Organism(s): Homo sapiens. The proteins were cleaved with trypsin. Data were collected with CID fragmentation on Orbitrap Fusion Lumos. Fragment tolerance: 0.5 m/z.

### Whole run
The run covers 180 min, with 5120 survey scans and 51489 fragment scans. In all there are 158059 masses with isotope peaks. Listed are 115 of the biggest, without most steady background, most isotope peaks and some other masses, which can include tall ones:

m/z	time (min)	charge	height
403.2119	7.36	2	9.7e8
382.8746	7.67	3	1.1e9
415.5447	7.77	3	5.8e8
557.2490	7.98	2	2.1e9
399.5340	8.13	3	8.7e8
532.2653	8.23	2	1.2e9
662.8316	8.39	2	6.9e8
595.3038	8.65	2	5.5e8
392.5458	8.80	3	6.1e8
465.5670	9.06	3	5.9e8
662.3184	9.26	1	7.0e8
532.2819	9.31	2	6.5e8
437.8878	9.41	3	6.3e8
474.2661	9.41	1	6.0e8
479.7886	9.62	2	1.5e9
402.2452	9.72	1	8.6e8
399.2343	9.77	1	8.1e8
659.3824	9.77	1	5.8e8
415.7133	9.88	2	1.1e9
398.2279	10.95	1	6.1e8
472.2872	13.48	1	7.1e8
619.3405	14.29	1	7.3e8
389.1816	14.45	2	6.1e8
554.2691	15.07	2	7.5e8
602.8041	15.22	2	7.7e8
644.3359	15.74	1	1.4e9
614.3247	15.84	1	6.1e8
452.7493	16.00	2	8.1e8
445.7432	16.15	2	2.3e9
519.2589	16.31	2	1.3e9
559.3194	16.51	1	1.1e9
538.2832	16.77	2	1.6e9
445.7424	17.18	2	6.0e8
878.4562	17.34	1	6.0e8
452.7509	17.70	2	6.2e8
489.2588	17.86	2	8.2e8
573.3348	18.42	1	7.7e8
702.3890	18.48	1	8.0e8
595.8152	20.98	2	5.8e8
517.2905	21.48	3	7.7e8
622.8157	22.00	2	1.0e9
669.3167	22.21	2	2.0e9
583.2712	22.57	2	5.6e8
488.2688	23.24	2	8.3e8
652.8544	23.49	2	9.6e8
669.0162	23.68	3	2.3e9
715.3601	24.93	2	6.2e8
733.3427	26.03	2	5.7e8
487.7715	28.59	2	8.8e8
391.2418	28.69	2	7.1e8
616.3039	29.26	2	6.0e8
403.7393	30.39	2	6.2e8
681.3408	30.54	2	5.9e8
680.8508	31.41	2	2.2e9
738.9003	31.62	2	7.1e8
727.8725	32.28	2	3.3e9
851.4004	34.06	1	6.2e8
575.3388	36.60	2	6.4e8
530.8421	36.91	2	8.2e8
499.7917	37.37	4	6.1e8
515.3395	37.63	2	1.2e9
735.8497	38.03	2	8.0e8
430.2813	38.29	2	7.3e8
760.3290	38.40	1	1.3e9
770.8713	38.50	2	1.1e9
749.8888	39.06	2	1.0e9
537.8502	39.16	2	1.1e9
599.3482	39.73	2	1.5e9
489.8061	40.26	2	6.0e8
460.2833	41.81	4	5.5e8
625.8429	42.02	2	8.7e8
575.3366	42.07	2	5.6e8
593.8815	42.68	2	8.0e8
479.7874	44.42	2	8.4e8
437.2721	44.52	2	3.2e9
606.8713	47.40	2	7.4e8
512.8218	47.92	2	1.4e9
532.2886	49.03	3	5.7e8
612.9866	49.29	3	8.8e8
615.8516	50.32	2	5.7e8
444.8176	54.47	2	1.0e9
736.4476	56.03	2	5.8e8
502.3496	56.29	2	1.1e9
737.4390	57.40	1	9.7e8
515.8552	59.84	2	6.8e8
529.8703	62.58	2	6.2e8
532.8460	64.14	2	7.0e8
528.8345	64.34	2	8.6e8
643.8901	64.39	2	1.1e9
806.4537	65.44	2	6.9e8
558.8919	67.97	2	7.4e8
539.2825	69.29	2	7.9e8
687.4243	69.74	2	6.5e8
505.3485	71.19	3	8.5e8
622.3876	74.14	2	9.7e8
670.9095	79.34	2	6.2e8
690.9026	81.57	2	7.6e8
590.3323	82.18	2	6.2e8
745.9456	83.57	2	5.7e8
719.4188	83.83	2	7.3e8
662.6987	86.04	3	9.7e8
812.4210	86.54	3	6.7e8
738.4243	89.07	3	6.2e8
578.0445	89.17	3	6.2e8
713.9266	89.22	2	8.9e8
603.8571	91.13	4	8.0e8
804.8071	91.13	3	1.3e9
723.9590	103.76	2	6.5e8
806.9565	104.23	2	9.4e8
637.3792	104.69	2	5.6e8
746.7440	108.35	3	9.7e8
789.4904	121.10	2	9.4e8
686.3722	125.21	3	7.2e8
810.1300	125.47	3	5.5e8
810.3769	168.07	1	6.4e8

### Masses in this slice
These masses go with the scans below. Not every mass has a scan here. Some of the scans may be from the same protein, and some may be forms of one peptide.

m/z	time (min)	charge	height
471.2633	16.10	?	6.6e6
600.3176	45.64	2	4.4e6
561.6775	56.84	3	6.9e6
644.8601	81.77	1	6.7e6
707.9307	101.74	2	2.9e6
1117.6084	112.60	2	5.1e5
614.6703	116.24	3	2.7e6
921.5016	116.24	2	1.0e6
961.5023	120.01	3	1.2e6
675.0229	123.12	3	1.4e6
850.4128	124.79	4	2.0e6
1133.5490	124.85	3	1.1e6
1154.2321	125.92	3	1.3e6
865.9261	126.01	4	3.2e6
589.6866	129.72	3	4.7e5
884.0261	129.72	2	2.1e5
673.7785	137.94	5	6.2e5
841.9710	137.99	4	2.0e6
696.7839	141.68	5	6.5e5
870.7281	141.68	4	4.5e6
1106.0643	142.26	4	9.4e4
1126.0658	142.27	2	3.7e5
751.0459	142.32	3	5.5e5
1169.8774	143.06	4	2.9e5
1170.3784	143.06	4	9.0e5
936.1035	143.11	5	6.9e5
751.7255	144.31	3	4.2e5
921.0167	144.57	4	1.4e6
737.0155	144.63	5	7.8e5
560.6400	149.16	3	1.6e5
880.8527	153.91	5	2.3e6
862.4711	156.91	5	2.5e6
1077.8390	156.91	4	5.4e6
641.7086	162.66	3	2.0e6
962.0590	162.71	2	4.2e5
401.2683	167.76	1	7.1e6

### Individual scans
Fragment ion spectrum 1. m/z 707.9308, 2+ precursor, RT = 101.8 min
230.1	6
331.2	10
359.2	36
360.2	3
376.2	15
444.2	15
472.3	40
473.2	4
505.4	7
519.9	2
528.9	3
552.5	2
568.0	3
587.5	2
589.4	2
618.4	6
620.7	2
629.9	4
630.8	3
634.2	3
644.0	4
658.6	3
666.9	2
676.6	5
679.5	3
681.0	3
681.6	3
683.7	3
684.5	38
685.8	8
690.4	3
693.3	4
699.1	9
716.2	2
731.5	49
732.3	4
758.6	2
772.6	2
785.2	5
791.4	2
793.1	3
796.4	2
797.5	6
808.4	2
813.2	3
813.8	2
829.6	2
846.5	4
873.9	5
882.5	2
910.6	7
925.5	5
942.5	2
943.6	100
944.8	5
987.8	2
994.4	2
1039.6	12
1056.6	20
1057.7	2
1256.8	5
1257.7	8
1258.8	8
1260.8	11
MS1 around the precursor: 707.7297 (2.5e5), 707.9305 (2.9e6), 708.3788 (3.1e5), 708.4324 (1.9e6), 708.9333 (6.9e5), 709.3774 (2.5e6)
Rank 1: [TMT6plex]-EIPDLLEK[TMT6plex]
Confidence in the match: high
Protein: Receptor tyrosine-protein kinase erbB-2 (ERBB2, P04626) (or a close relative)
Identified fragments: {"a1": 331.2, "b1": 359.2, "b1 isotope": 360.2, "y1": 376.2, "a2": 444.2, "b2": 472.3, "b2 isotope": 473.2, "y2": 505.4, "y7++": 528.9, "y3": 618.4, "b4": 684.5, "precursor-H2O++": 699.1, "y4": 731.5, "y4 isotope": 732.3, "b5": 797.5, "y5": 846.5, "a6": 882.5, "b6": 910.6, "y6-H2O": 925.5, "y6": 943.6, "y6 isotope": 944.8, "b7": 1039.6, "y7": 1056.6, "y7 isotope": 1057.7}

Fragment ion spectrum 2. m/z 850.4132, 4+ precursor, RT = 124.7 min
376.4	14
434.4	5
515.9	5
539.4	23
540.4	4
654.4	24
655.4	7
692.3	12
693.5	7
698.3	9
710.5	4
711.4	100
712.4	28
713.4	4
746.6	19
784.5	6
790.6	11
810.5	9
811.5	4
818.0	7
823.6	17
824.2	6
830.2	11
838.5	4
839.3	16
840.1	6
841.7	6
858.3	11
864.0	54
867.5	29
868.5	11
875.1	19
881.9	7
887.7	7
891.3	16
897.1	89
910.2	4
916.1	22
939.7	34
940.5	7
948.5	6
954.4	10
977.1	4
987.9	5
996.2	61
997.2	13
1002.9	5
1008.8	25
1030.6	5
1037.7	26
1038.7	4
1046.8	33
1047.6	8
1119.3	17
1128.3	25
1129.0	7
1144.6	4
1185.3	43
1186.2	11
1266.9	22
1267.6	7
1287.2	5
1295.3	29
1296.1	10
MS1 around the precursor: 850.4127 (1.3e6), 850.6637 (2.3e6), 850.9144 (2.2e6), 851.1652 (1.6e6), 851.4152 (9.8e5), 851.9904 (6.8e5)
Rank 1: [TMT6plex]-TM[Oxidation]VGFGPEDDHFVAELTYNYGVGDYK[TMT6plex]
Confidence in the match: high
Protein: Glyoxalase domain-containing protein 4 (GLOD4, Q9HC38)
Identified fragments: {"y1": 376.4, "y6++": 434.4, "y7++": 515.9, "y2": 539.4, "y2 isotope": 540.4, "y3": 654.4, "y3 isotope": 655.4, "y4": 711.4, "y4 isotope": 712.4, "y5": 810.5, "y5 isotope": 811.5, "b6": 838.5, "b13++": 839.3, "y6": 867.5, "y6 isotope": 868.5, "b14++": 875.1, "b15++": 939.7, "b16++": 996.2, "y7": 1030.6, "b17-H2O++": 1037.7, "b17++": 1046.8, "b18-H2O++": 1119.3, "b18++": 1128.3, "y8": 1144.6, "b19++": 1185.3, "b20++": 1266.9, "b21++": 1295.3}

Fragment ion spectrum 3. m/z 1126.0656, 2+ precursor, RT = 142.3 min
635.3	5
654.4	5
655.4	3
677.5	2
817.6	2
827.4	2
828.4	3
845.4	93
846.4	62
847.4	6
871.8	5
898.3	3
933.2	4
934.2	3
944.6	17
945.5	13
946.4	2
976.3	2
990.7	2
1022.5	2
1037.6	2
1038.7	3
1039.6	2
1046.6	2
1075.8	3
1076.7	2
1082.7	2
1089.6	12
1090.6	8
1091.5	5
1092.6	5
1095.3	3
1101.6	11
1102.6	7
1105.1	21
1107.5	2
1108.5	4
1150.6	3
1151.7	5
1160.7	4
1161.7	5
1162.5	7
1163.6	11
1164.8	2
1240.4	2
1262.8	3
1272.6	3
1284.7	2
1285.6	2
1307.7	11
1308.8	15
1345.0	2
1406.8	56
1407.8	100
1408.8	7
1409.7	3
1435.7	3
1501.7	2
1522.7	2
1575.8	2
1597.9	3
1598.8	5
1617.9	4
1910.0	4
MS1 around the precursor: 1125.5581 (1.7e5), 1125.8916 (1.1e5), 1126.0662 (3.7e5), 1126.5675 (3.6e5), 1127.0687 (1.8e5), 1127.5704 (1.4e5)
Rank 1: [TMT6plex]-IGYNPDTVAFVPISGWNGD
Confidence in the match: fairly high
Protein: Elongation factor 1-alpha 1 (EEF1A1, P68104) (or a close relative)
Identified fragments: {"y6": 635.3, "y8-H2O": 827.4, "y8-NH3": 828.4, "y8": 845.4, "y8 isotope": 846.4, "y9": 944.6, "y9 isotope": 945.5, "b7": 990.7, "b8": 1089.6, "b8 isotope": 1090.6, "b9": 1160.7, "y11": 1162.5, "b10": 1307.7, "b11": 1406.8, "b13-H2O": 1598.8}

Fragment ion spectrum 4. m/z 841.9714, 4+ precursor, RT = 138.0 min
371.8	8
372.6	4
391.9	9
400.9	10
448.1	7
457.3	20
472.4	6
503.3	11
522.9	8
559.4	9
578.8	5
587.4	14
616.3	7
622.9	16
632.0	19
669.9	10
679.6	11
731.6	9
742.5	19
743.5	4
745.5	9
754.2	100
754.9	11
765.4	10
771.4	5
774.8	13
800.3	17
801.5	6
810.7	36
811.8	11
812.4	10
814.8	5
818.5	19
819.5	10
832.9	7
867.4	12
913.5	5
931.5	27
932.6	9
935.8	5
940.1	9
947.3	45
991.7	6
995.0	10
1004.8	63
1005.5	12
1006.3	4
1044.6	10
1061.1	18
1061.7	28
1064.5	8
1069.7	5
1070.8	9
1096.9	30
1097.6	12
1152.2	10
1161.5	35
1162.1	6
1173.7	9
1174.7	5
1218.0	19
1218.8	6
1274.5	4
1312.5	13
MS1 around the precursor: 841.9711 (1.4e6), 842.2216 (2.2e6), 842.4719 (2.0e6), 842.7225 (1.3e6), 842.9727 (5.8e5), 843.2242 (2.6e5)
Rank 1: [TMT6plex]-GNASGTTLLEALDC[Carbamidomethyl]ILPPTRPTDK[TMT6plex]PLR
Confidence in the match: high
Protein: Elongation factor 1-alpha 1 (EEF1A1, P68104) (or a close relative)
Identified fragments: {"y4++": 371.8, "b3": 472.4, "b4": 559.4, "b5": 616.3, "y14+++": 632.0, "y17+++": 731.6, "y4": 742.5, "y4 isotope": 743.5, "y11++": 754.2, "y18+++": 774.8, "b7-H2O": 800.3, "y12++": 810.7, "y19+++": 812.4, "b7": 818.5, "b7 isotope": 819.5, "y13++": 867.4, "b8-H2O": 913.5, "b8": 931.5, "b8 isotope": 932.6, "y14++": 947.3, "y15++": 1004.8, "b9": 1044.6, "y16++": 1061.1, "y17++": 1096.9, "y18-H2O++": 1152.2, "y18++": 1161.5, "b10": 1173.7, "b10 isotope": 1174.7, "y19++": 1218.0, "y20++": 1274.5, "b23++ or y9": 1312.5}

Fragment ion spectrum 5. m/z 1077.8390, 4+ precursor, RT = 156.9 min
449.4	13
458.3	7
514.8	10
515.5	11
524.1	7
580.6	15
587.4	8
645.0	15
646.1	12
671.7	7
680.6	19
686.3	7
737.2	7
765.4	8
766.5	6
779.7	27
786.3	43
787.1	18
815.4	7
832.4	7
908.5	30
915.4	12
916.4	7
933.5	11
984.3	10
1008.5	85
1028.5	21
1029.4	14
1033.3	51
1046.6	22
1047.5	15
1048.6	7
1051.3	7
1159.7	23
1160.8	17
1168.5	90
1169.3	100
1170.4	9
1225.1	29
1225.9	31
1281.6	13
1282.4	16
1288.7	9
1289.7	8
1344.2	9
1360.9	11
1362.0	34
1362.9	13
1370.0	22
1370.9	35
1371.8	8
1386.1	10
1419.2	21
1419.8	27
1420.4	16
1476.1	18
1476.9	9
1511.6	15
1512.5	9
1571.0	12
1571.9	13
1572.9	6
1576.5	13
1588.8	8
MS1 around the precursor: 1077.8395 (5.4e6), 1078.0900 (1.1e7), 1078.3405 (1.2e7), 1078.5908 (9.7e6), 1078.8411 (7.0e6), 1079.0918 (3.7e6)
Rank 1: [TMT6plex]-DGNASGTTLLEALDC[Carbamidomethyl]ILPPTRPTDK[TMT6plex]PLRLPLQDVY
Confidence in the match: fairly high
Protein: Elongation factor 1-alpha 1 (EEF1A1, P68104) (or a close relative)
Identified fragments: {"b10++": 580.6, "b4": 587.4, "b11++": 645.0, "y11++": 786.3, "b7-NH3": 815.4, "b7": 832.4, "b8-H2O": 915.4, "b8": 933.5, "b9-H2O": 1028.5, "b9-H2O isotope": 1029.4, "b9": 1046.6, "b9 isotope": 1047.5, "y18++": 1168.5, "y19++ or b30+++": 1225.1, "y20++": 1281.6, "b11": 1288.7, "b11 isotope": 1289.7, "b24++": 1370.0, "y22++": 1419.2, "y11": 1571.0, "y11 isotope": 1571.9}

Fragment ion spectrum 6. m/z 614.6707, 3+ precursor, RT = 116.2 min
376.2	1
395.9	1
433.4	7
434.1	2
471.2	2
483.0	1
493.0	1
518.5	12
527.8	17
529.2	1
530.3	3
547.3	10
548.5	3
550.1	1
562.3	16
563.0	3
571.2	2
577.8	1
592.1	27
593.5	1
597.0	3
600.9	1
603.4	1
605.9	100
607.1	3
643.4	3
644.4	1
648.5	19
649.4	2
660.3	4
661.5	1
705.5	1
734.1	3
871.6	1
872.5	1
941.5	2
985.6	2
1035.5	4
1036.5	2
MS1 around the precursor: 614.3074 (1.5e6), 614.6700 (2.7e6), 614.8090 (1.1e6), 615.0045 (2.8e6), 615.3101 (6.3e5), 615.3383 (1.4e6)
Rank 1: [TMT6plex]-AAVC[Carbamidomethyl]GFEAFINGK[TMT6plex]
Confidence in the match: high
Protein: Protein mono-ADP-ribosyltransferase PARP4 (PARP4, Q9UKK3)
Identified fragments: {"y2": 433.4, "b3": 471.2, "b8++": 518.5, "y3-NH3": 530.3, "y3": 547.3, "y3 isotope": 548.5, "b9++": 592.1, "y9++": 605.9, "y4-NH3": 643.4, "y4-NH3 isotope": 644.4, "b10++": 648.5, "b12++": 734.1, "b8": 1035.5, "b8 isotope": 1036.5}

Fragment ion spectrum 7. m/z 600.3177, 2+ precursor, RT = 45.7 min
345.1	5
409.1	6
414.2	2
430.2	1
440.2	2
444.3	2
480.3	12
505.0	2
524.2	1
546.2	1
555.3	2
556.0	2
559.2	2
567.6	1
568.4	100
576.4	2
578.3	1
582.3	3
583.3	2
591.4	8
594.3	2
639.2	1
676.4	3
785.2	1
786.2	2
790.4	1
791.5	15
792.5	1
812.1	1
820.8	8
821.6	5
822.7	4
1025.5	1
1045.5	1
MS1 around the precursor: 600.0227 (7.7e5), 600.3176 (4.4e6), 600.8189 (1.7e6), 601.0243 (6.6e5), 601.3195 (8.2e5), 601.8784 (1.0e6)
Rank 1: [TMT6plex]-TVVFDSM[Oxidation]R
Confidence in the match: fairly high
Protein: Superkiller complex protein 2 (SKIC2, Q15477)
Identified fragments: {"y3": 409.1, "precursor-H2O++": 591.4, "b4": 676.4, "b5": 791.5, "b5 isotope": 792.5, "b7": 1025.5}

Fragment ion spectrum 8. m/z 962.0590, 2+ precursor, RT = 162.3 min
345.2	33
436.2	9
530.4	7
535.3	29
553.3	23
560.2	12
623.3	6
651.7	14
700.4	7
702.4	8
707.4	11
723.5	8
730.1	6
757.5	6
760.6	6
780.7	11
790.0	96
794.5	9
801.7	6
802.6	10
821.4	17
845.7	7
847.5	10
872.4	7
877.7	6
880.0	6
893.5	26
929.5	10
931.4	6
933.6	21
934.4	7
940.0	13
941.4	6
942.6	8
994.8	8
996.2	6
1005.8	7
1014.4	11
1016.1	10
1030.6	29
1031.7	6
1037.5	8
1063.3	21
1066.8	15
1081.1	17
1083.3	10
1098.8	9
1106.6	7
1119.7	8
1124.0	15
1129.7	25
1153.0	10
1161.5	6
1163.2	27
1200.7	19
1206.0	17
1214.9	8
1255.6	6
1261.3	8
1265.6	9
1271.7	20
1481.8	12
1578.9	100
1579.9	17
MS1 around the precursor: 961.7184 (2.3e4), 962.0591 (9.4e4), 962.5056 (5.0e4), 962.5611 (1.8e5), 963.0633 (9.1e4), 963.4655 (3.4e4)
Rank 1: [TMT6plex]-DPPLAAVTTAVQELLR
Confidence in the match: high
Protein: Superkiller complex protein 2 (SKIC2, Q15477)
Identified fragments: {"b1": 345.2, "y4": 530.4, "b5": 723.5, "y6": 757.5, "y15++": 790.0, "b6": 794.5, "b7": 893.5, "y8": 929.5, "y9": 1030.6, "y9 isotope": 1031.7, "y10": 1129.7, "y11": 1200.7, "b11": 1265.6, "y12": 1271.7, "y14": 1481.8, "y15": 1578.9, "y15 isotope": 1579.9}

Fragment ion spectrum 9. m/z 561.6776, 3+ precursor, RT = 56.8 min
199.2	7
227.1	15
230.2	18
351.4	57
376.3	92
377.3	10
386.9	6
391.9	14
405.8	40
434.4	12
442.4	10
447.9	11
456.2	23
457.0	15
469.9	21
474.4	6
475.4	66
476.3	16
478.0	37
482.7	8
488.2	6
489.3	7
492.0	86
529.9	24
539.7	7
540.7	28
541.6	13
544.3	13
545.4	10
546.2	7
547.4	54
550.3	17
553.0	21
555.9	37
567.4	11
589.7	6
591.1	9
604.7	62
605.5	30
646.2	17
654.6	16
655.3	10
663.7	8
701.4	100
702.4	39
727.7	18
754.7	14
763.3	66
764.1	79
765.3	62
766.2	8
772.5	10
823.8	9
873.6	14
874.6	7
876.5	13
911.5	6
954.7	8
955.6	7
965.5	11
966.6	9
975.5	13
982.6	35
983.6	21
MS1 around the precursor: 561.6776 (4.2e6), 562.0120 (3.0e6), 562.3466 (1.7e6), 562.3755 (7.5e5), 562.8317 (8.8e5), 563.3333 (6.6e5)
Rank 1: [TMT6plex]-VRVPETAPEVK[TMT6plex]
Confidence in the match: high
Protein: E3 ubiquitin-protein ligase UBR3 (UBR3, Q6ZT12)
Identified fragments: {"y4++": 351.4, "y1": 376.3, "y1 isotope": 377.3, "y5++": 386.9, "b5++": 405.8, "b6++": 456.2, "y2": 475.4, "y2 isotope": 476.3, "b7++": 492.0, "b8++": 540.7, "y8++": 550.3, "precursor-H2O+++": 555.9, "b9++": 604.7, "b10++": 654.6, "y4": 701.4, "y4 isotope": 702.4, "y5": 772.5, "y6": 873.6, "y6 isotope": 874.6, "b6": 911.5, "a7": 954.7, "b7": 982.6, "b7 isotope": 983.6}

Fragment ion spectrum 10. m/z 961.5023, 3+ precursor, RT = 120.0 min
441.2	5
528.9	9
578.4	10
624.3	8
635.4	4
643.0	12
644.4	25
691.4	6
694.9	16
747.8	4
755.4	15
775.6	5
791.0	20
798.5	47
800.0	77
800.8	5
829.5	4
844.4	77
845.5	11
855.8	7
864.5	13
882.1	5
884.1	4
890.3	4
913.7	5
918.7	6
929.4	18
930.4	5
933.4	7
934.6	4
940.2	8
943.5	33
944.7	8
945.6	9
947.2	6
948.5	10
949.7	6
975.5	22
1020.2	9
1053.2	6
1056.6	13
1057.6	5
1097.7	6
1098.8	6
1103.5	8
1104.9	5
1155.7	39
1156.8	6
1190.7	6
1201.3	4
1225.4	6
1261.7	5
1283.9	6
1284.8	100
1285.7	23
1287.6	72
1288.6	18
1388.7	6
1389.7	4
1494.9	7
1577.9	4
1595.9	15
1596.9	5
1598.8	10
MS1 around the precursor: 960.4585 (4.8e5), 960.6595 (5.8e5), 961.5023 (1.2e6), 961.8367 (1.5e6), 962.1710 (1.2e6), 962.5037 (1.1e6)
Rank 1: [TMT6plex]-LLQETELVEPLTPSGAMPNQAQMR
Confidence in the match: fairly high
Protein: Receptor tyrosine-protein kinase erbB-2 (ERBB2, P04626)
Identified fragments: {"b7++": 528.9, "b8++": 578.4, "y12-H2O++": 635.4, "b9++": 643.0, "y12++": 644.4, "y13++": 694.9, "y15-H2O++": 791.0, "b12++": 798.5, "y15++": 800.0, "y7": 844.4, "y7 isotope": 845.5, "y16++": 864.5, "b6": 943.5, "b6 isotope": 944.7, "b16-H2O++": 945.6, "y8": 975.5, "b17++": 1020.2, "b7": 1056.6, "b7 isotope": 1057.6, "y10": 1103.5, "b8": 1155.7, "b8 isotope": 1156.8, "b21++": 1225.4, "y23-H2O++": 1261.7, "b9": 1284.8, "b9 isotope": 1285.7, "y12": 1287.6, "y12 isotope": 1288.6, "y13": 1388.7, "y13 isotope": 1389.7, "b11": 1494.9, "b12-H2O": 1577.9, "b12": 1595.9, "b12 isotope": 1596.9, "y15": 1598.8}

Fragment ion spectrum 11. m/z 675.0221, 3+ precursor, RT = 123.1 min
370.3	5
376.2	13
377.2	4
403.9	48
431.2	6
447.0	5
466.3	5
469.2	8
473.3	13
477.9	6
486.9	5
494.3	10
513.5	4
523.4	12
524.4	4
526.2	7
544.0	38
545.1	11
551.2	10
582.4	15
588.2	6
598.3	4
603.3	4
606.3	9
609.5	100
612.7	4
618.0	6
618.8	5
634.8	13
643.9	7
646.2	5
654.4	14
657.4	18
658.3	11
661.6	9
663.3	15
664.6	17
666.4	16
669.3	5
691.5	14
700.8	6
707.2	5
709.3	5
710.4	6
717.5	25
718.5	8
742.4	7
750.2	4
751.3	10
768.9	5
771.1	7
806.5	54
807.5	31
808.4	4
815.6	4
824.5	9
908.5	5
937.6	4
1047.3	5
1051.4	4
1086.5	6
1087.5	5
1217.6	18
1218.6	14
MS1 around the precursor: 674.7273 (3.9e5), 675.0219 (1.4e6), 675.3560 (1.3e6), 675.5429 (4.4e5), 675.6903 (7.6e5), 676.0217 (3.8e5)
Rank 1: [TMT6plex]-NMLEPSANMPWFK[TMT6plex]
Confidence in the match: high
Protein: Elongation factor 1-alpha 1 (EEF1A1, P68104) (or a close relative)
Identified fragments: {"y1": 376.2, "y1 isotope": 377.2, "y4++": 403.9, "y5++": 469.2, "b7++": 486.9, "y2": 523.4, "y2 isotope": 524.4, "y6++": 526.2, "b8++": 544.0, "b3": 588.2, "b9++": 609.5, "b4": 717.5, "b11++": 751.3, "y4": 806.5, "y4 isotope": 807.5, "b12++": 824.5, "y5": 937.6, "b8": 1086.5, "b8 isotope": 1087.5, "b9": 1217.6, "b9 isotope": 1218.6}

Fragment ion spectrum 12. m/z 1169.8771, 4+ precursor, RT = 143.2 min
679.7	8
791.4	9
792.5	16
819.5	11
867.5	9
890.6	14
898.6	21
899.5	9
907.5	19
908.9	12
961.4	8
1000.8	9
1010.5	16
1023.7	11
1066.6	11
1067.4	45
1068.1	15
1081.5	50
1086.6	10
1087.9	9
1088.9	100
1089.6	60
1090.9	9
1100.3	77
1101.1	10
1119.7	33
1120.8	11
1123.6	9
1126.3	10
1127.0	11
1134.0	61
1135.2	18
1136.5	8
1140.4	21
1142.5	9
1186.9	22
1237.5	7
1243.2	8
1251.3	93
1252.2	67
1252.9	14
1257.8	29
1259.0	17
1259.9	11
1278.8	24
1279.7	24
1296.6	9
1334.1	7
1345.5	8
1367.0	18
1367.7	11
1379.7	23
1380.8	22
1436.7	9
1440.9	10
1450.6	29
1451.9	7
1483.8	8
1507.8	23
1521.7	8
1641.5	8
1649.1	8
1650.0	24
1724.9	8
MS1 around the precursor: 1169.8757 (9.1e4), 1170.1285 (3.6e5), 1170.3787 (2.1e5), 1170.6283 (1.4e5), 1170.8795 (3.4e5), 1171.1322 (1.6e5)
Rank 1: [TMT6plex]-VFTTLVLC[Carbamidomethyl]DK[TMT6plex]PLSQDPQDRGPATAEVPYPDDLVGFK[TMT6plex]
Confidence in the match: fairly high
Protein: Superkiller complex protein 2 (SKIC2, Q15477)
Identified fragments: {"y4": 679.7, "b5": 791.4, "y5": 792.5, "b6 or y14++": 890.6, "y6": 907.5, "b25+++": 1067.4, "y18++": 1081.5, "b15++": 1088.9, "b26+++": 1100.3, "y8": 1119.7, "y8 isotope": 1120.8, "y27+++": 1134.0, "b28+++": 1186.9, "y21++": 1251.3, "b18++": 1259.0, "b9": 1278.8, "b9 isotope": 1279.7, "y32+++": 1334.1, "y33+++": 1367.7, "y10": 1379.7, "y10 isotope": 1380.8, "y26++": 1521.7}

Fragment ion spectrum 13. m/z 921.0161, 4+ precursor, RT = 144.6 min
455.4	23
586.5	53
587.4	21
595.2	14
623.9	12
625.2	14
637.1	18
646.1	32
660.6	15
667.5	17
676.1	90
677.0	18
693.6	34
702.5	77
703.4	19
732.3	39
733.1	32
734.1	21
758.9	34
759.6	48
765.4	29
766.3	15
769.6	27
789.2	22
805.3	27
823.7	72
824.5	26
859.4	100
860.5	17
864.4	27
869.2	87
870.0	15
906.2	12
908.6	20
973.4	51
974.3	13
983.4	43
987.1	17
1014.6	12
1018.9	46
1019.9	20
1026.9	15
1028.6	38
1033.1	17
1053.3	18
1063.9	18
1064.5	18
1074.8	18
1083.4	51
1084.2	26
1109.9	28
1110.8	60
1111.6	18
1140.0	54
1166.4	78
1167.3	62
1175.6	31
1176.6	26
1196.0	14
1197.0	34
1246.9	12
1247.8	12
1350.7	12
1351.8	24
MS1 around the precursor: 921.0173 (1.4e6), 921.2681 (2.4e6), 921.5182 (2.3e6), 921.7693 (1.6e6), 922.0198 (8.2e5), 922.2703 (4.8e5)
Rank 1: [TMT6plex]-K[TMT6plex]DGNASGTTLLEALDC[Carbamidomethyl]ILPPTRPTDK[TMT6plex]PL
Confidence in the match: high
Protein: Elongation factor 1-alpha 1 (EEF1A1, P68104) (or a close relative)
Identified fragments: {"y3": 586.5, "b9++": 646.1, "y10++": 676.1, "b2": 702.5, "b2 isotope": 703.4, "b3": 759.6, "y12++": 789.2, "b12++": 823.7, "y13++": 869.2, "b15++": 973.4, "y15++": 983.4, "b6-NH3": 1014.6, "y16++": 1018.9, "b16++": 1053.3, "y17++": 1083.4, "b17++": 1109.9, "y18++": 1140.0, "b18++": 1166.4, "y20++": 1246.9, "y10": 1350.7}

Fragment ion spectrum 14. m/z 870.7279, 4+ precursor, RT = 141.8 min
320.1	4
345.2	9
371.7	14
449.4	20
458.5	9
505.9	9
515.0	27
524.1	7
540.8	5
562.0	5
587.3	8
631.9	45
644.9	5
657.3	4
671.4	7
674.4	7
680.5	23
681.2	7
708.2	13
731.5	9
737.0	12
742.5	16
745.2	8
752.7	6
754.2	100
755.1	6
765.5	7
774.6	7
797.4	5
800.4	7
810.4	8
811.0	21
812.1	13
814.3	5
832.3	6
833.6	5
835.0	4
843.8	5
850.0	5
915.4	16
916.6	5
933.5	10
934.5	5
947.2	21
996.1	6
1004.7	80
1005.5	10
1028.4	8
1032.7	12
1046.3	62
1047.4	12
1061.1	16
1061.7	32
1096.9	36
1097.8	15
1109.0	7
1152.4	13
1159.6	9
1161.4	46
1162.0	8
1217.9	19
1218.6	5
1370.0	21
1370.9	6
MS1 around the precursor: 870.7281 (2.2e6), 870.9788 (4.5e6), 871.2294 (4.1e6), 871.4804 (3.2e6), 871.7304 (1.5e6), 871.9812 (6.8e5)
Compared with scan 4, this peptide measures about 115.03 Da heavier. Recurring here: scan 4's y14++, y14+++, y15++, y16++, y17++, y18++, y18+++ and y19++. Shifted by that mass: that scan's b3 to 587.3 (b4 here), b4 to 674.4 (b5 here), b7 to 933.5 (b8 here), b9 to 1159.6 (b10 here).
Rank 1: [TMT6plex]-DGNASGTTLLEALDC[Carbamidomethyl]ILPPTRPTDK[TMT6plex]PLR
Confidence in the match: high
Protein: Elongation factor 1-alpha 1 (EEF1A1, P68104) (or a close relative)
Identified fragments: {"b1": 345.2, "y4++": 371.7, "b4": 587.3, "y14+++": 631.9, "b5": 674.4, "b12++": 680.5, "y16+++": 708.2, "b6 or y17+++": 731.5, "b13++": 737.0, "y4": 742.5, "y11++": 754.2, "y18+++": 774.6, "b7-H2O": 814.3, "b7": 832.3, "y20+++": 850.0, "b8-H2O": 915.4, "b8-H2O isotope": 916.6, "b8": 933.5, "b8 isotope": 934.5, "y14++": 947.2, "y15++": 1004.7, "b9-H2O": 1028.4, "b25+++": 1032.7, "y27+++ or b9": 1046.3, "y16++": 1061.1, "y17++": 1096.9, "y18-H2O++": 1152.4, "b10": 1159.6, "y18++": 1161.4, "y19++": 1217.9, "b24++": 1370.0}

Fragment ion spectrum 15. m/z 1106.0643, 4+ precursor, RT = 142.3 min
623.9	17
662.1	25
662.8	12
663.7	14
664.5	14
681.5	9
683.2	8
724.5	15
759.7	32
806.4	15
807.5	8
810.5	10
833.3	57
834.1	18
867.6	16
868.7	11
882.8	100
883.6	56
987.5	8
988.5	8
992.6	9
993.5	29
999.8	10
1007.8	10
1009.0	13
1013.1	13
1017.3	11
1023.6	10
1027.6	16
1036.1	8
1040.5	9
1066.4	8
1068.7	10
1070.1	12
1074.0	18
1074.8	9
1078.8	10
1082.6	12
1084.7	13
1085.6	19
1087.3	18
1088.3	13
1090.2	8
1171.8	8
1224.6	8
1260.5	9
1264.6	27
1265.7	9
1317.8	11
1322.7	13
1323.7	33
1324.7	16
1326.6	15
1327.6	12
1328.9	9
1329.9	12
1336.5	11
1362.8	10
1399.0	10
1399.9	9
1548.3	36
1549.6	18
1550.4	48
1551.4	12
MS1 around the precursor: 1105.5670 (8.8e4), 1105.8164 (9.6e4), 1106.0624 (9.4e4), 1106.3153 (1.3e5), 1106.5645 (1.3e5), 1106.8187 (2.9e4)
Rank 1: [TMT6plex]-K[TMT6plex]IGYNPDTVAFVPISGWNGDNMLEPSANM[Oxidation]PWFK[TMT6plex] plus a sodium ion in place of a proton (+21.982 Da), site not determined
Confidence in the match: low
Protein: Elongation factor 1-alpha 1 (EEF1A1, P68104) (or a close relative), if the peptide is right
Identified fragments: {"b7++": 623.9, "b10++": 759.7, "y4": 806.4, "y4 isotope": 807.5, "b11++": 833.3, "b12++": 882.8, "y19++": 1224.6, "y9": 1322.7, "y21++ or b8-H2O": 1329.9, "b24++": 1550.4}

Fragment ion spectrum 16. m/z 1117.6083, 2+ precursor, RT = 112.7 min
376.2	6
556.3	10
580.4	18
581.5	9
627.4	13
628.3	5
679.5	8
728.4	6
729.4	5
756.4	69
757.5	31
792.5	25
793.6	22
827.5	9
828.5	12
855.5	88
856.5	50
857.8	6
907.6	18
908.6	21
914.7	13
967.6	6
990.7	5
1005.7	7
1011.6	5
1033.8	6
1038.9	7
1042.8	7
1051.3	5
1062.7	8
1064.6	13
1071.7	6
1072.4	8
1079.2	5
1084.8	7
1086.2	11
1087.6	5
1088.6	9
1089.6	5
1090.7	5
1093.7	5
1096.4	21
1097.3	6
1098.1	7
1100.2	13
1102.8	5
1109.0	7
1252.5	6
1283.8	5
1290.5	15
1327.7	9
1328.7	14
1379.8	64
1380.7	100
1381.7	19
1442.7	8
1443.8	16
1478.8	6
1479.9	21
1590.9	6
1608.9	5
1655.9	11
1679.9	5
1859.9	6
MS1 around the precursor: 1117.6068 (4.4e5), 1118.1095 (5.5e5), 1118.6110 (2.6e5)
Compared with scan 12, this peptide measures about 2442.28 Da lighter. Recurring here: scan 12's y4, y5, y6 and y10.
Rank 1: [TMT6plex]-GPATAEVPYPDDLVGFK[TMT6plex]
Confidence in the match: high
Protein: Superkiller complex protein 2 (SKIC2, Q15477)
Identified fragments: {"y1": 376.2, "b4": 556.3, "y3": 580.4, "b5": 627.4, "b5 isotope": 628.3, "y4": 679.5, "a6": 728.4, "b6": 756.4, "b6 isotope": 757.5, "y5": 792.5, "a7": 827.5, "b7": 855.5, "b7 isotope": 856.5, "y6": 907.6, "a9": 1087.6, "b11": 1327.7, "y10": 1379.8, "b12": 1442.7, "y11": 1478.8, "y12-NH3": 1590.9}

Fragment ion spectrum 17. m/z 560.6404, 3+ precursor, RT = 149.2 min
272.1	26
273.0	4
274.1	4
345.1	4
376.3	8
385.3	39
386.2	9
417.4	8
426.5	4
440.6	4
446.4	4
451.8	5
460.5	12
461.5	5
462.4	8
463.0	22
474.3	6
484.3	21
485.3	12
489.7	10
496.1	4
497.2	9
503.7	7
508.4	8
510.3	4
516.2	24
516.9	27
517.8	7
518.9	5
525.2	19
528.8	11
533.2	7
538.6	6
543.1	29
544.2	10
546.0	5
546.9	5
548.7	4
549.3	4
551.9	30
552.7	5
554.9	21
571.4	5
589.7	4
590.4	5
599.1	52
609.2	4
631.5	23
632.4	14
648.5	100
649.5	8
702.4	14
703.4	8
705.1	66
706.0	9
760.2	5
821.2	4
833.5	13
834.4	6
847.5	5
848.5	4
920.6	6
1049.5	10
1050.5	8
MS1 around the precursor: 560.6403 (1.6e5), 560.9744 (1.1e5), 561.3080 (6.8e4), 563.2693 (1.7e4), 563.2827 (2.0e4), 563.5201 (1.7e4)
Rank 1: [TMT6plex]-DLLMMSEFVLPR
Confidence in the match: high
Protein: E3 ubiquitin-protein ligase UBR3 (UBR3, Q6ZT12)
Identified fragments: {"y2": 272.1, "y3": 385.3, "y3 isotope": 386.2, "y4": 484.3, "y8++": 489.7, "b7++": 525.2, "precursor-H2O+++": 554.9, "b3": 571.4, "b8++": 599.1, "y5": 631.5, "b9++": 648.5, "b4": 702.4, "b4 isotope": 703.4, "b10++": 705.1, "b5": 833.5, "b5 isotope": 834.4, "y7": 847.5, "b6": 920.6, "b7": 1049.5, "b7 isotope": 1050.5}

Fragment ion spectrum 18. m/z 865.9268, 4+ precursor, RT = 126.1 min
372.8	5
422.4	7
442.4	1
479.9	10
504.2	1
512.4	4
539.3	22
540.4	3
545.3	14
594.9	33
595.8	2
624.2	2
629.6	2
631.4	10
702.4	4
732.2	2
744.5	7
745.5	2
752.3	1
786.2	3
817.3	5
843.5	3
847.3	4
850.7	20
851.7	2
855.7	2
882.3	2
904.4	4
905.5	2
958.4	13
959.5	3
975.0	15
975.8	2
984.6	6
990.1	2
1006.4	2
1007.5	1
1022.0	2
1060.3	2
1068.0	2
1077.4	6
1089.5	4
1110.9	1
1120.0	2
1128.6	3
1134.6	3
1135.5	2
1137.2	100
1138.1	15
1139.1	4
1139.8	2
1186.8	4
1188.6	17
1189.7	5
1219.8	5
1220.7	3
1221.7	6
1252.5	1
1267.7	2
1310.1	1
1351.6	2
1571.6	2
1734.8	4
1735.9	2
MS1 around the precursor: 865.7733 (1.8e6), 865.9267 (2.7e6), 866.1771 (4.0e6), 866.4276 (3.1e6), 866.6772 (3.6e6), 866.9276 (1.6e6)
Rank 1: [TMT6plex]-SGDAAIVDMVPGK[TMT6plex]PM[Oxidation]C[Trioxidation]VESFSDYPPLGR
Confidence in the match: medium
Protein: Elongation factor 1-alpha 1 (EEF1A1, P68104) (or a close relative), if the peptide is right
Identified fragments: {"b8++": 479.9, "y5": 539.3, "y5 isotope": 540.4, "b9++": 545.3, "b10++": 594.9, "b5": 631.4, "y6": 702.4, "b6": 744.5, "b6 isotope": 745.5, "y7": 817.3, "b7": 843.5, "b13++": 850.7, "y8": 904.4, "y8 isotope": 905.5, "b8": 958.4, "b8 isotope": 959.5, "y16++": 1060.3, "b9": 1089.5, "y18++": 1137.2, "y19++": 1186.8, "b10": 1188.6, "b10 isotope": 1189.7}

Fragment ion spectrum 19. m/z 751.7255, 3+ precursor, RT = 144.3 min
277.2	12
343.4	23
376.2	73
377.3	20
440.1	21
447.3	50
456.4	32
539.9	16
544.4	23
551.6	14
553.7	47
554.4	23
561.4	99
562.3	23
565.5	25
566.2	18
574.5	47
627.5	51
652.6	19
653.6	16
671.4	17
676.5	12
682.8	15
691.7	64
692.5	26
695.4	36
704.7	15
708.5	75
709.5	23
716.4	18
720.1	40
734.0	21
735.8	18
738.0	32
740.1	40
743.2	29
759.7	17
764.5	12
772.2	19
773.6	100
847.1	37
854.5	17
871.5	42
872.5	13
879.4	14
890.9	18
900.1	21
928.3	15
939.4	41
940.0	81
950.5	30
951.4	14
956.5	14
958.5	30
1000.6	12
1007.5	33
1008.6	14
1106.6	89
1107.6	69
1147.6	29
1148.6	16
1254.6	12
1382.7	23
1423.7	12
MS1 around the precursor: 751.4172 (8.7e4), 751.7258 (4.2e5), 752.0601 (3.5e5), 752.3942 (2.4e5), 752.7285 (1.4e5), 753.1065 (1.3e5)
Rank 1: [TMT6plex]-ILSQC[Trioxidation]GAGVFEYFNAK[TMT6plex]
Confidence in the match: fairly high
Protein: Protein mono-ADP-ribosyltransferase PARP4 (PARP4, Q9UKK3)
Identified fragments: {"b1": 343.4, "y1": 376.2, "y1 isotope": 377.3, "y2": 447.3, "b2": 456.4, "b9++": 553.7, "y3": 561.4, "y3 isotope": 562.3, "y7++": 574.5, "b10++": 627.5, "y9++": 652.6, "b4": 671.4, "b11-H2O++": 682.8, "b11++": 691.7, "y4": 708.5, "y4 isotope": 709.5, "y11++": 716.4, "b12-H2O++": 764.5, "b12++": 773.6, "b13++": 847.1, "y5-NH3": 854.5, "y5": 871.5, "y5 isotope": 872.5, "b6": 879.4, "b15++": 939.4, "b7": 950.5, "b7 isotope": 951.4, "y6": 1000.6, "b8": 1007.5, "b8 isotope": 1008.6, "b9": 1106.6, "b9 isotope": 1107.6, "y7": 1147.6, "y7 isotope": 1148.6, "b11": 1382.7}

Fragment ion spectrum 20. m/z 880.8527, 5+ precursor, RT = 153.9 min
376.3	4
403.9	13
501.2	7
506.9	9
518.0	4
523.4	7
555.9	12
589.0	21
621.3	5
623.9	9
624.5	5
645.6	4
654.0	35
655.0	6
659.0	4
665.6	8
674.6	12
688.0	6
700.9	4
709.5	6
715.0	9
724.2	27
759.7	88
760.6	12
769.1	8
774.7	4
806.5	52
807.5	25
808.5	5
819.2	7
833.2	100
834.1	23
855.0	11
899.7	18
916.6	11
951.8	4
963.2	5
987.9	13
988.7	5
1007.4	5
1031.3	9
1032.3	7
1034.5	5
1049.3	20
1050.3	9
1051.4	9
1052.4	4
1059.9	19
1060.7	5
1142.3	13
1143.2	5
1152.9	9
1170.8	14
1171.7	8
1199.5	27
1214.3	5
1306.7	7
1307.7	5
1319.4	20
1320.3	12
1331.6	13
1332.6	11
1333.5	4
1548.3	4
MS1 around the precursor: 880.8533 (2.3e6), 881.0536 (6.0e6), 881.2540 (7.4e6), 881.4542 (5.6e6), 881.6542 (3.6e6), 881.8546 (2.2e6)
Relative to scan 11, this peptide measures about 2377.18 Da heavier. Shared peaks include that scan's y1, y2, y4 and y4++.
Rank 1: [TMT6plex]-K[TMT6plex]IGYNPDTVAFVPISGWN[Deamidated]GDNM[Oxidation]LEPSANMPWFK[TMT6plex]
Confidence in the match: low
Lower-ranked matches: [TMT6plex]-K[TMT6plex]IGYNPDTVAFVPISGWNGDN[Deamidated]M[Oxidation]LEPSANMPWFK[TMT6plex], very low
Positional isomers that this scan does not fully resolve.
Protein: Elongation factor 1-alpha 1 (EEF1A1, P68104) (or a close relative), if the peptide is right
Identified fragments (top candidate): {"y1": 376.3, "y4++": 403.9, "b5++": 518.0, "y2": 523.4, "b7++": 623.9, "y9++": 654.0, "b8++": 674.6, "y3": 709.5, "b9++": 724.2, "b10++": 759.7, "y4": 806.5, "y4 isotope": 807.5, "b11++": 833.2, "y14++": 963.2, "b14++": 987.9, "b15++": 1031.3, "y16++": 1049.3, "y6 or b16-NH3++": 1051.4, "b16++": 1059.9, "y17++": 1142.3, "b17++": 1152.9, "y18++": 1170.8, "y19++": 1214.3, "y9": 1306.7, "y9 isotope": 1307.7, "y21++": 1319.4}

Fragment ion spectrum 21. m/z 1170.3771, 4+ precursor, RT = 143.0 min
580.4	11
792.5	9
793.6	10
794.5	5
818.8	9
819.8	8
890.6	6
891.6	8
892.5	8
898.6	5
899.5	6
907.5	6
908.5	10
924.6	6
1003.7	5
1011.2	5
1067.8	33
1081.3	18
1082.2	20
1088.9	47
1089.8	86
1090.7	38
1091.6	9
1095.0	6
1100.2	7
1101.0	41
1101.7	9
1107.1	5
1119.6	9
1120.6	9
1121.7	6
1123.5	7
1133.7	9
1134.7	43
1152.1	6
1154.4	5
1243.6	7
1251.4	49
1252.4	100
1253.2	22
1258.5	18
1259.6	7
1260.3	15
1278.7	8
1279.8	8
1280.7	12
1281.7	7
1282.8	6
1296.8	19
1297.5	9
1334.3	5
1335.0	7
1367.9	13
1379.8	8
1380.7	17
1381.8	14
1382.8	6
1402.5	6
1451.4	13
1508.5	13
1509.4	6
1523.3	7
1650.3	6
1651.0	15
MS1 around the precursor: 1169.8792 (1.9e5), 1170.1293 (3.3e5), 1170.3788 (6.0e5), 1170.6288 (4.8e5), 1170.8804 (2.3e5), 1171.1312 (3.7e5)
Rank 1: [TMT6plex]-VFTTLVLC[Carbamidomethyl]DK[TMT6plex]PLSQDPQDRGPATAEVPYPDDLVGFK[TMT6plex] with an M+2 precursor
Confidence in the match: fairly high
Protein: Superkiller complex protein 2 (SKIC2, Q15477)
Identified fragments: {"y3": 580.4, "y5": 792.5, "b10++": 818.8, "y6": 907.5, "b7": 1003.7, "y18++": 1081.3, "b15++": 1088.9, "y8-H2O": 1101.7, "y8": 1119.6, "y27+++": 1133.7, "y21++": 1251.4, "b18++": 1258.5, "b9": 1278.7, "y10": 1379.8}

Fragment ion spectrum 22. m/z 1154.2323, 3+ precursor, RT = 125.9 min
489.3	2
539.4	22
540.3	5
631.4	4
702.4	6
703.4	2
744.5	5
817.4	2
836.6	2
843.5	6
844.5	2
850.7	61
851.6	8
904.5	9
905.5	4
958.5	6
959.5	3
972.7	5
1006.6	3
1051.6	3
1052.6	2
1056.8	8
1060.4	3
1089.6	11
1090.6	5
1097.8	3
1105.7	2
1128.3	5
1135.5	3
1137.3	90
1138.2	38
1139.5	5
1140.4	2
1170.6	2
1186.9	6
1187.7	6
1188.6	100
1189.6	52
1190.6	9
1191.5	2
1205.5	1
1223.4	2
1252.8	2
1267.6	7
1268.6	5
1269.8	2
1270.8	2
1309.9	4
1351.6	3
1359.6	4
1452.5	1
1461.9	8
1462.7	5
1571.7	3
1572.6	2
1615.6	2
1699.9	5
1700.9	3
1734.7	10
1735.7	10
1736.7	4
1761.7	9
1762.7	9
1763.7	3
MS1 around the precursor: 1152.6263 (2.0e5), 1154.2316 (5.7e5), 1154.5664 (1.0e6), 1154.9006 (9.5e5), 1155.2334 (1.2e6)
Rank 1: [TMT6plex]-SGDAAIVDMVPGK[TMT6plex]PM[Oxidation]C[Trioxidation]VESFSDYPPLGR
Confidence in the match: fairly high
Protein: Elongation factor 1-alpha 1 (EEF1A1, P68104) (or a close relative)
Identified fragments: {"b3": 489.3, "y5": 539.4, "y5 isotope": 540.3, "b5": 631.4, "y6": 702.4, "y6 isotope": 703.4, "b6": 744.5, "y7": 817.4, "b7": 843.5, "b7 isotope": 844.5, "b13++": 850.7, "y8": 904.5, "y8 isotope": 905.5, "b8": 958.5, "b8 isotope": 959.5, "b15++": 972.7, "y9": 1051.6, "y9 isotope": 1052.6, "b9": 1089.6, "b9 isotope": 1090.6, "b17++": 1097.8, "y18++": 1137.3, "b10-H2O": 1170.6, "y19++": 1186.9, "b10": 1188.6, "b10 isotope": 1189.6, "y11": 1267.6, "y11 isotope": 1268.6, "y21++": 1309.9, "y22++": 1359.6, "b23++": 1461.9, "b13": 1699.9, "b13 isotope": 1700.9, "y15": 1761.7, "y15 isotope": 1762.7}

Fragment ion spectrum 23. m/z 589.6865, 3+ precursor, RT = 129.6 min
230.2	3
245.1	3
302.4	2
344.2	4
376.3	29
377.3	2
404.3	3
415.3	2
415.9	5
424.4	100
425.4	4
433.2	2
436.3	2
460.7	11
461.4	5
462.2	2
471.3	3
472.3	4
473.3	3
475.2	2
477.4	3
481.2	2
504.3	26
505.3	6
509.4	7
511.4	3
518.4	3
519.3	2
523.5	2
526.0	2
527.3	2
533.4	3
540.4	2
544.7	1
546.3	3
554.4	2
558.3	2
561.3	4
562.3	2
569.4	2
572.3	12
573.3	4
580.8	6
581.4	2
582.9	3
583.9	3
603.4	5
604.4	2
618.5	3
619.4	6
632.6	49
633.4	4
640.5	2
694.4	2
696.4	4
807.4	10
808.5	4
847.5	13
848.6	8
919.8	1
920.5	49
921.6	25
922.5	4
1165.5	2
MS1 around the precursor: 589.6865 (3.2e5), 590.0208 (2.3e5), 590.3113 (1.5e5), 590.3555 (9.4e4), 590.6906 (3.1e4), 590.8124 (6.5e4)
Rank 1: [TMT6plex]-YSVDLLPFVQK[TMT6plex]
Confidence in the match: high
Protein: Lactosylceramide alpha-2,3-sialyltransferase (ST3GAL5, Q9UNP4)
Identified fragments: {"y1": 376.3, "y1 isotope": 377.3, "b5++": 404.3, "y5++": 424.4, "b6++": 460.7, "y2": 504.3, "y2 isotope": 505.3, "b7++": 509.4, "b3-H2O": 561.3, "b3-H2O isotope": 562.3, "b8++": 582.9, "y3": 603.4, "y3 isotope": 604.4, "b9++": 632.6, "b4": 694.4, "b10++": 696.4, "b5": 807.4, "b5 isotope": 808.5, "y5": 847.5, "y5 isotope": 848.6, "b6": 920.5, "b6 isotope": 921.6}

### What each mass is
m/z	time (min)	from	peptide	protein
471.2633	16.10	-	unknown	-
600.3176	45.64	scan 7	[TMT6plex]-TVVFDSM[Oxidation]R	SKIC2
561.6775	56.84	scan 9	[TMT6plex]-VRVPETAPEVK[TMT6plex]	UBR3
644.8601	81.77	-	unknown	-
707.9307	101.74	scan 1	[TMT6plex]-EIPDLLEK[TMT6plex]	ERBB2 (or a close relative)
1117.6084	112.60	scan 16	[TMT6plex]-GPATAEVPYPDDLVGFK[TMT6plex]	SKIC2
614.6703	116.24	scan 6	[TMT6plex]-AAVC[Carbamidomethyl]GFEAFINGK[TMT6plex]	PARP4
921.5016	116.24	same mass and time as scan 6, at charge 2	[TMT6plex]-AAVC[Carbamidomethyl]GFEAFINGK[TMT6plex]	PARP4
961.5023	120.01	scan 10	[TMT6plex]-LLQETELVEPLTPSGAMPNQAQMR	ERBB2
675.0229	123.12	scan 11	[TMT6plex]-NMLEPSANMPWFK[TMT6plex]	EEF1A1 (or a close relative)
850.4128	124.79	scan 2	[TMT6plex]-TM[Oxidation]VGFGPEDDHFVAELTYNYGVGDYK[TMT6plex]	GLOD4
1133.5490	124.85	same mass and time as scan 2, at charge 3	[TMT6plex]-TM[Oxidation]VGFGPEDDHFVAELTYNYGVGDYK[TMT6plex]	GLOD4
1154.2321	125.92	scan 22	[TMT6plex]-SGDAAIVDMVPGK[TMT6plex]PM[Oxidation]C[Trioxidation]VESFSDYPPLGR	EEF1A1 (or a close relative)
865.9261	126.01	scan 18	[TMT6plex]-SGDAAIVDMVPGK[TMT6plex]PM[Oxidation]C[Trioxidation]VESFSDYPPLGR (uncertain)	EEF1A1 (or a close relative), if the peptide is right
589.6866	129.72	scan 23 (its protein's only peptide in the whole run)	[TMT6plex]-YSVDLLPFVQK[TMT6plex]	ST3GAL5 (rests on one peptide)
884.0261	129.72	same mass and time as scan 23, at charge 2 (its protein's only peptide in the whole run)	[TMT6plex]-YSVDLLPFVQK[TMT6plex]	ST3GAL5 (rests on one peptide)
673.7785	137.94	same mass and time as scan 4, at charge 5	[TMT6plex]-GNASGTTLLEALDC[Carbamidomethyl]ILPPTRPTDK[TMT6plex]PLR	EEF1A1 (or a close relative)
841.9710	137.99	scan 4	[TMT6plex]-GNASGTTLLEALDC[Carbamidomethyl]ILPPTRPTDK[TMT6plex]PLR	EEF1A1 (or a close relative)
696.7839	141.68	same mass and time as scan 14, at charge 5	[TMT6plex]-DGNASGTTLLEALDC[Carbamidomethyl]ILPPTRPTDK[TMT6plex]PLR	EEF1A1 (or a close relative)
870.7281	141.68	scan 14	[TMT6plex]-DGNASGTTLLEALDC[Carbamidomethyl]ILPPTRPTDK[TMT6plex]PLR	EEF1A1 (or a close relative)
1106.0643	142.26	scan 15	[TMT6plex]-K[TMT6plex]IGYNPDTVAFVPISGWNGDNMLEPSANM[Oxidation]PWFK[TMT6plex] with a sodium ion in place of a proton (+21.982 Da); the site is not settled (only a guess)	EEF1A1 (or a close relative), if the peptide is right
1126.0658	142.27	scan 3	[TMT6plex]-IGYNPDTVAFVPISGWNGD	EEF1A1 (or a close relative)
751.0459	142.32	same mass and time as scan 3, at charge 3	[TMT6plex]-IGYNPDTVAFVPISGWNGD	EEF1A1 (or a close relative)
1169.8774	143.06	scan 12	[TMT6plex]-VFTTLVLC[Carbamidomethyl]DK[TMT6plex]PLSQDPQDRGPATAEVPYPDDLVGFK[TMT6plex]	SKIC2
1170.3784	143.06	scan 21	[TMT6plex]-VFTTLVLC[Carbamidomethyl]DK[TMT6plex]PLSQDPQDRGPATAEVPYPDDLVGFK[TMT6plex] with an M+2 precursor	SKIC2
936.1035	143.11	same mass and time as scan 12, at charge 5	[TMT6plex]-VFTTLVLC[Carbamidomethyl]DK[TMT6plex]PLSQDPQDRGPATAEVPYPDDLVGFK[TMT6plex]	SKIC2
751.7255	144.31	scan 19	[TMT6plex]-ILSQC[Trioxidation]GAGVFEYFNAK[TMT6plex]	PARP4
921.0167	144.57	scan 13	[TMT6plex]-K[TMT6plex]DGNASGTTLLEALDC[Carbamidomethyl]ILPPTRPTDK[TMT6plex]PL	EEF1A1 (or a close relative)
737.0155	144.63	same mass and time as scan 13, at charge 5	[TMT6plex]-K[TMT6plex]DGNASGTTLLEALDC[Carbamidomethyl]ILPPTRPTDK[TMT6plex]PL	EEF1A1 (or a close relative)
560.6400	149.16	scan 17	[TMT6plex]-DLLMMSEFVLPR	UBR3
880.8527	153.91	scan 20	[TMT6plex]-K[TMT6plex]IGYNPDTVAFVPISGWN[Deamidated]GDNM[Oxidation]LEPSANMPWFK[TMT6plex] (uncertain)	EEF1A1 (or a close relative), if the peptide is right
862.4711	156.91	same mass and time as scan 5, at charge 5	[TMT6plex]-DGNASGTTLLEALDC[Carbamidomethyl]ILPPTRPTDK[TMT6plex]PLRLPLQDVY	EEF1A1 (or a close relative)
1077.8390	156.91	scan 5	[TMT6plex]-DGNASGTTLLEALDC[Carbamidomethyl]ILPPTRPTDK[TMT6plex]PLRLPLQDVY	EEF1A1 (or a close relative)
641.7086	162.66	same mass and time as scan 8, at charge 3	[TMT6plex]-DPPLAAVTTAVQELLR	SKIC2
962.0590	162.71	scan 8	[TMT6plex]-DPPLAAVTTAVQELLR	SKIC2
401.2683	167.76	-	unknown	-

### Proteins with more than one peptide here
- Scans 1 and 10: 2 peptides of Receptor tyrosine-protein kinase erbB-2 (ERBB2, P04626). These scans cover residues 690-713 and 930-937 of its 1255 residues. 1 of the peptides could also come from a close relative.
- Scans 3, 4, 5, 11, 13, 14 and 22: 7 peptides of Elongation factor 1-alpha 1 (EEF1A1, P68104). These scans cover residues 181-212, 219-254 and 396-423 of its 462 residues. Each could also come from a close relative. Scans 15, 18 and 20 may belong here too.
- Scans 6 and 19: 2 peptides of Protein mono-ADP-ribosyltransferase PARP4 (PARP4, Q9UKK3). These scans cover residues 665-677 and 1015-1030 of its 1724 residues.
- Scans 7, 8, 12, 16 and 21: 4 peptides of Superkiller complex protein 2 (SKIC2, Q15477). These scans cover residues 675-682, 870-905 and 955-970 of its 1246 residues.
- Scans 9 and 17: 2 peptides of E3 ubiquitin-protein ligase UBR3 (UBR3, Q6ZT12). These scans cover residues 201-212 and 1002-1012 of its 1888 residues.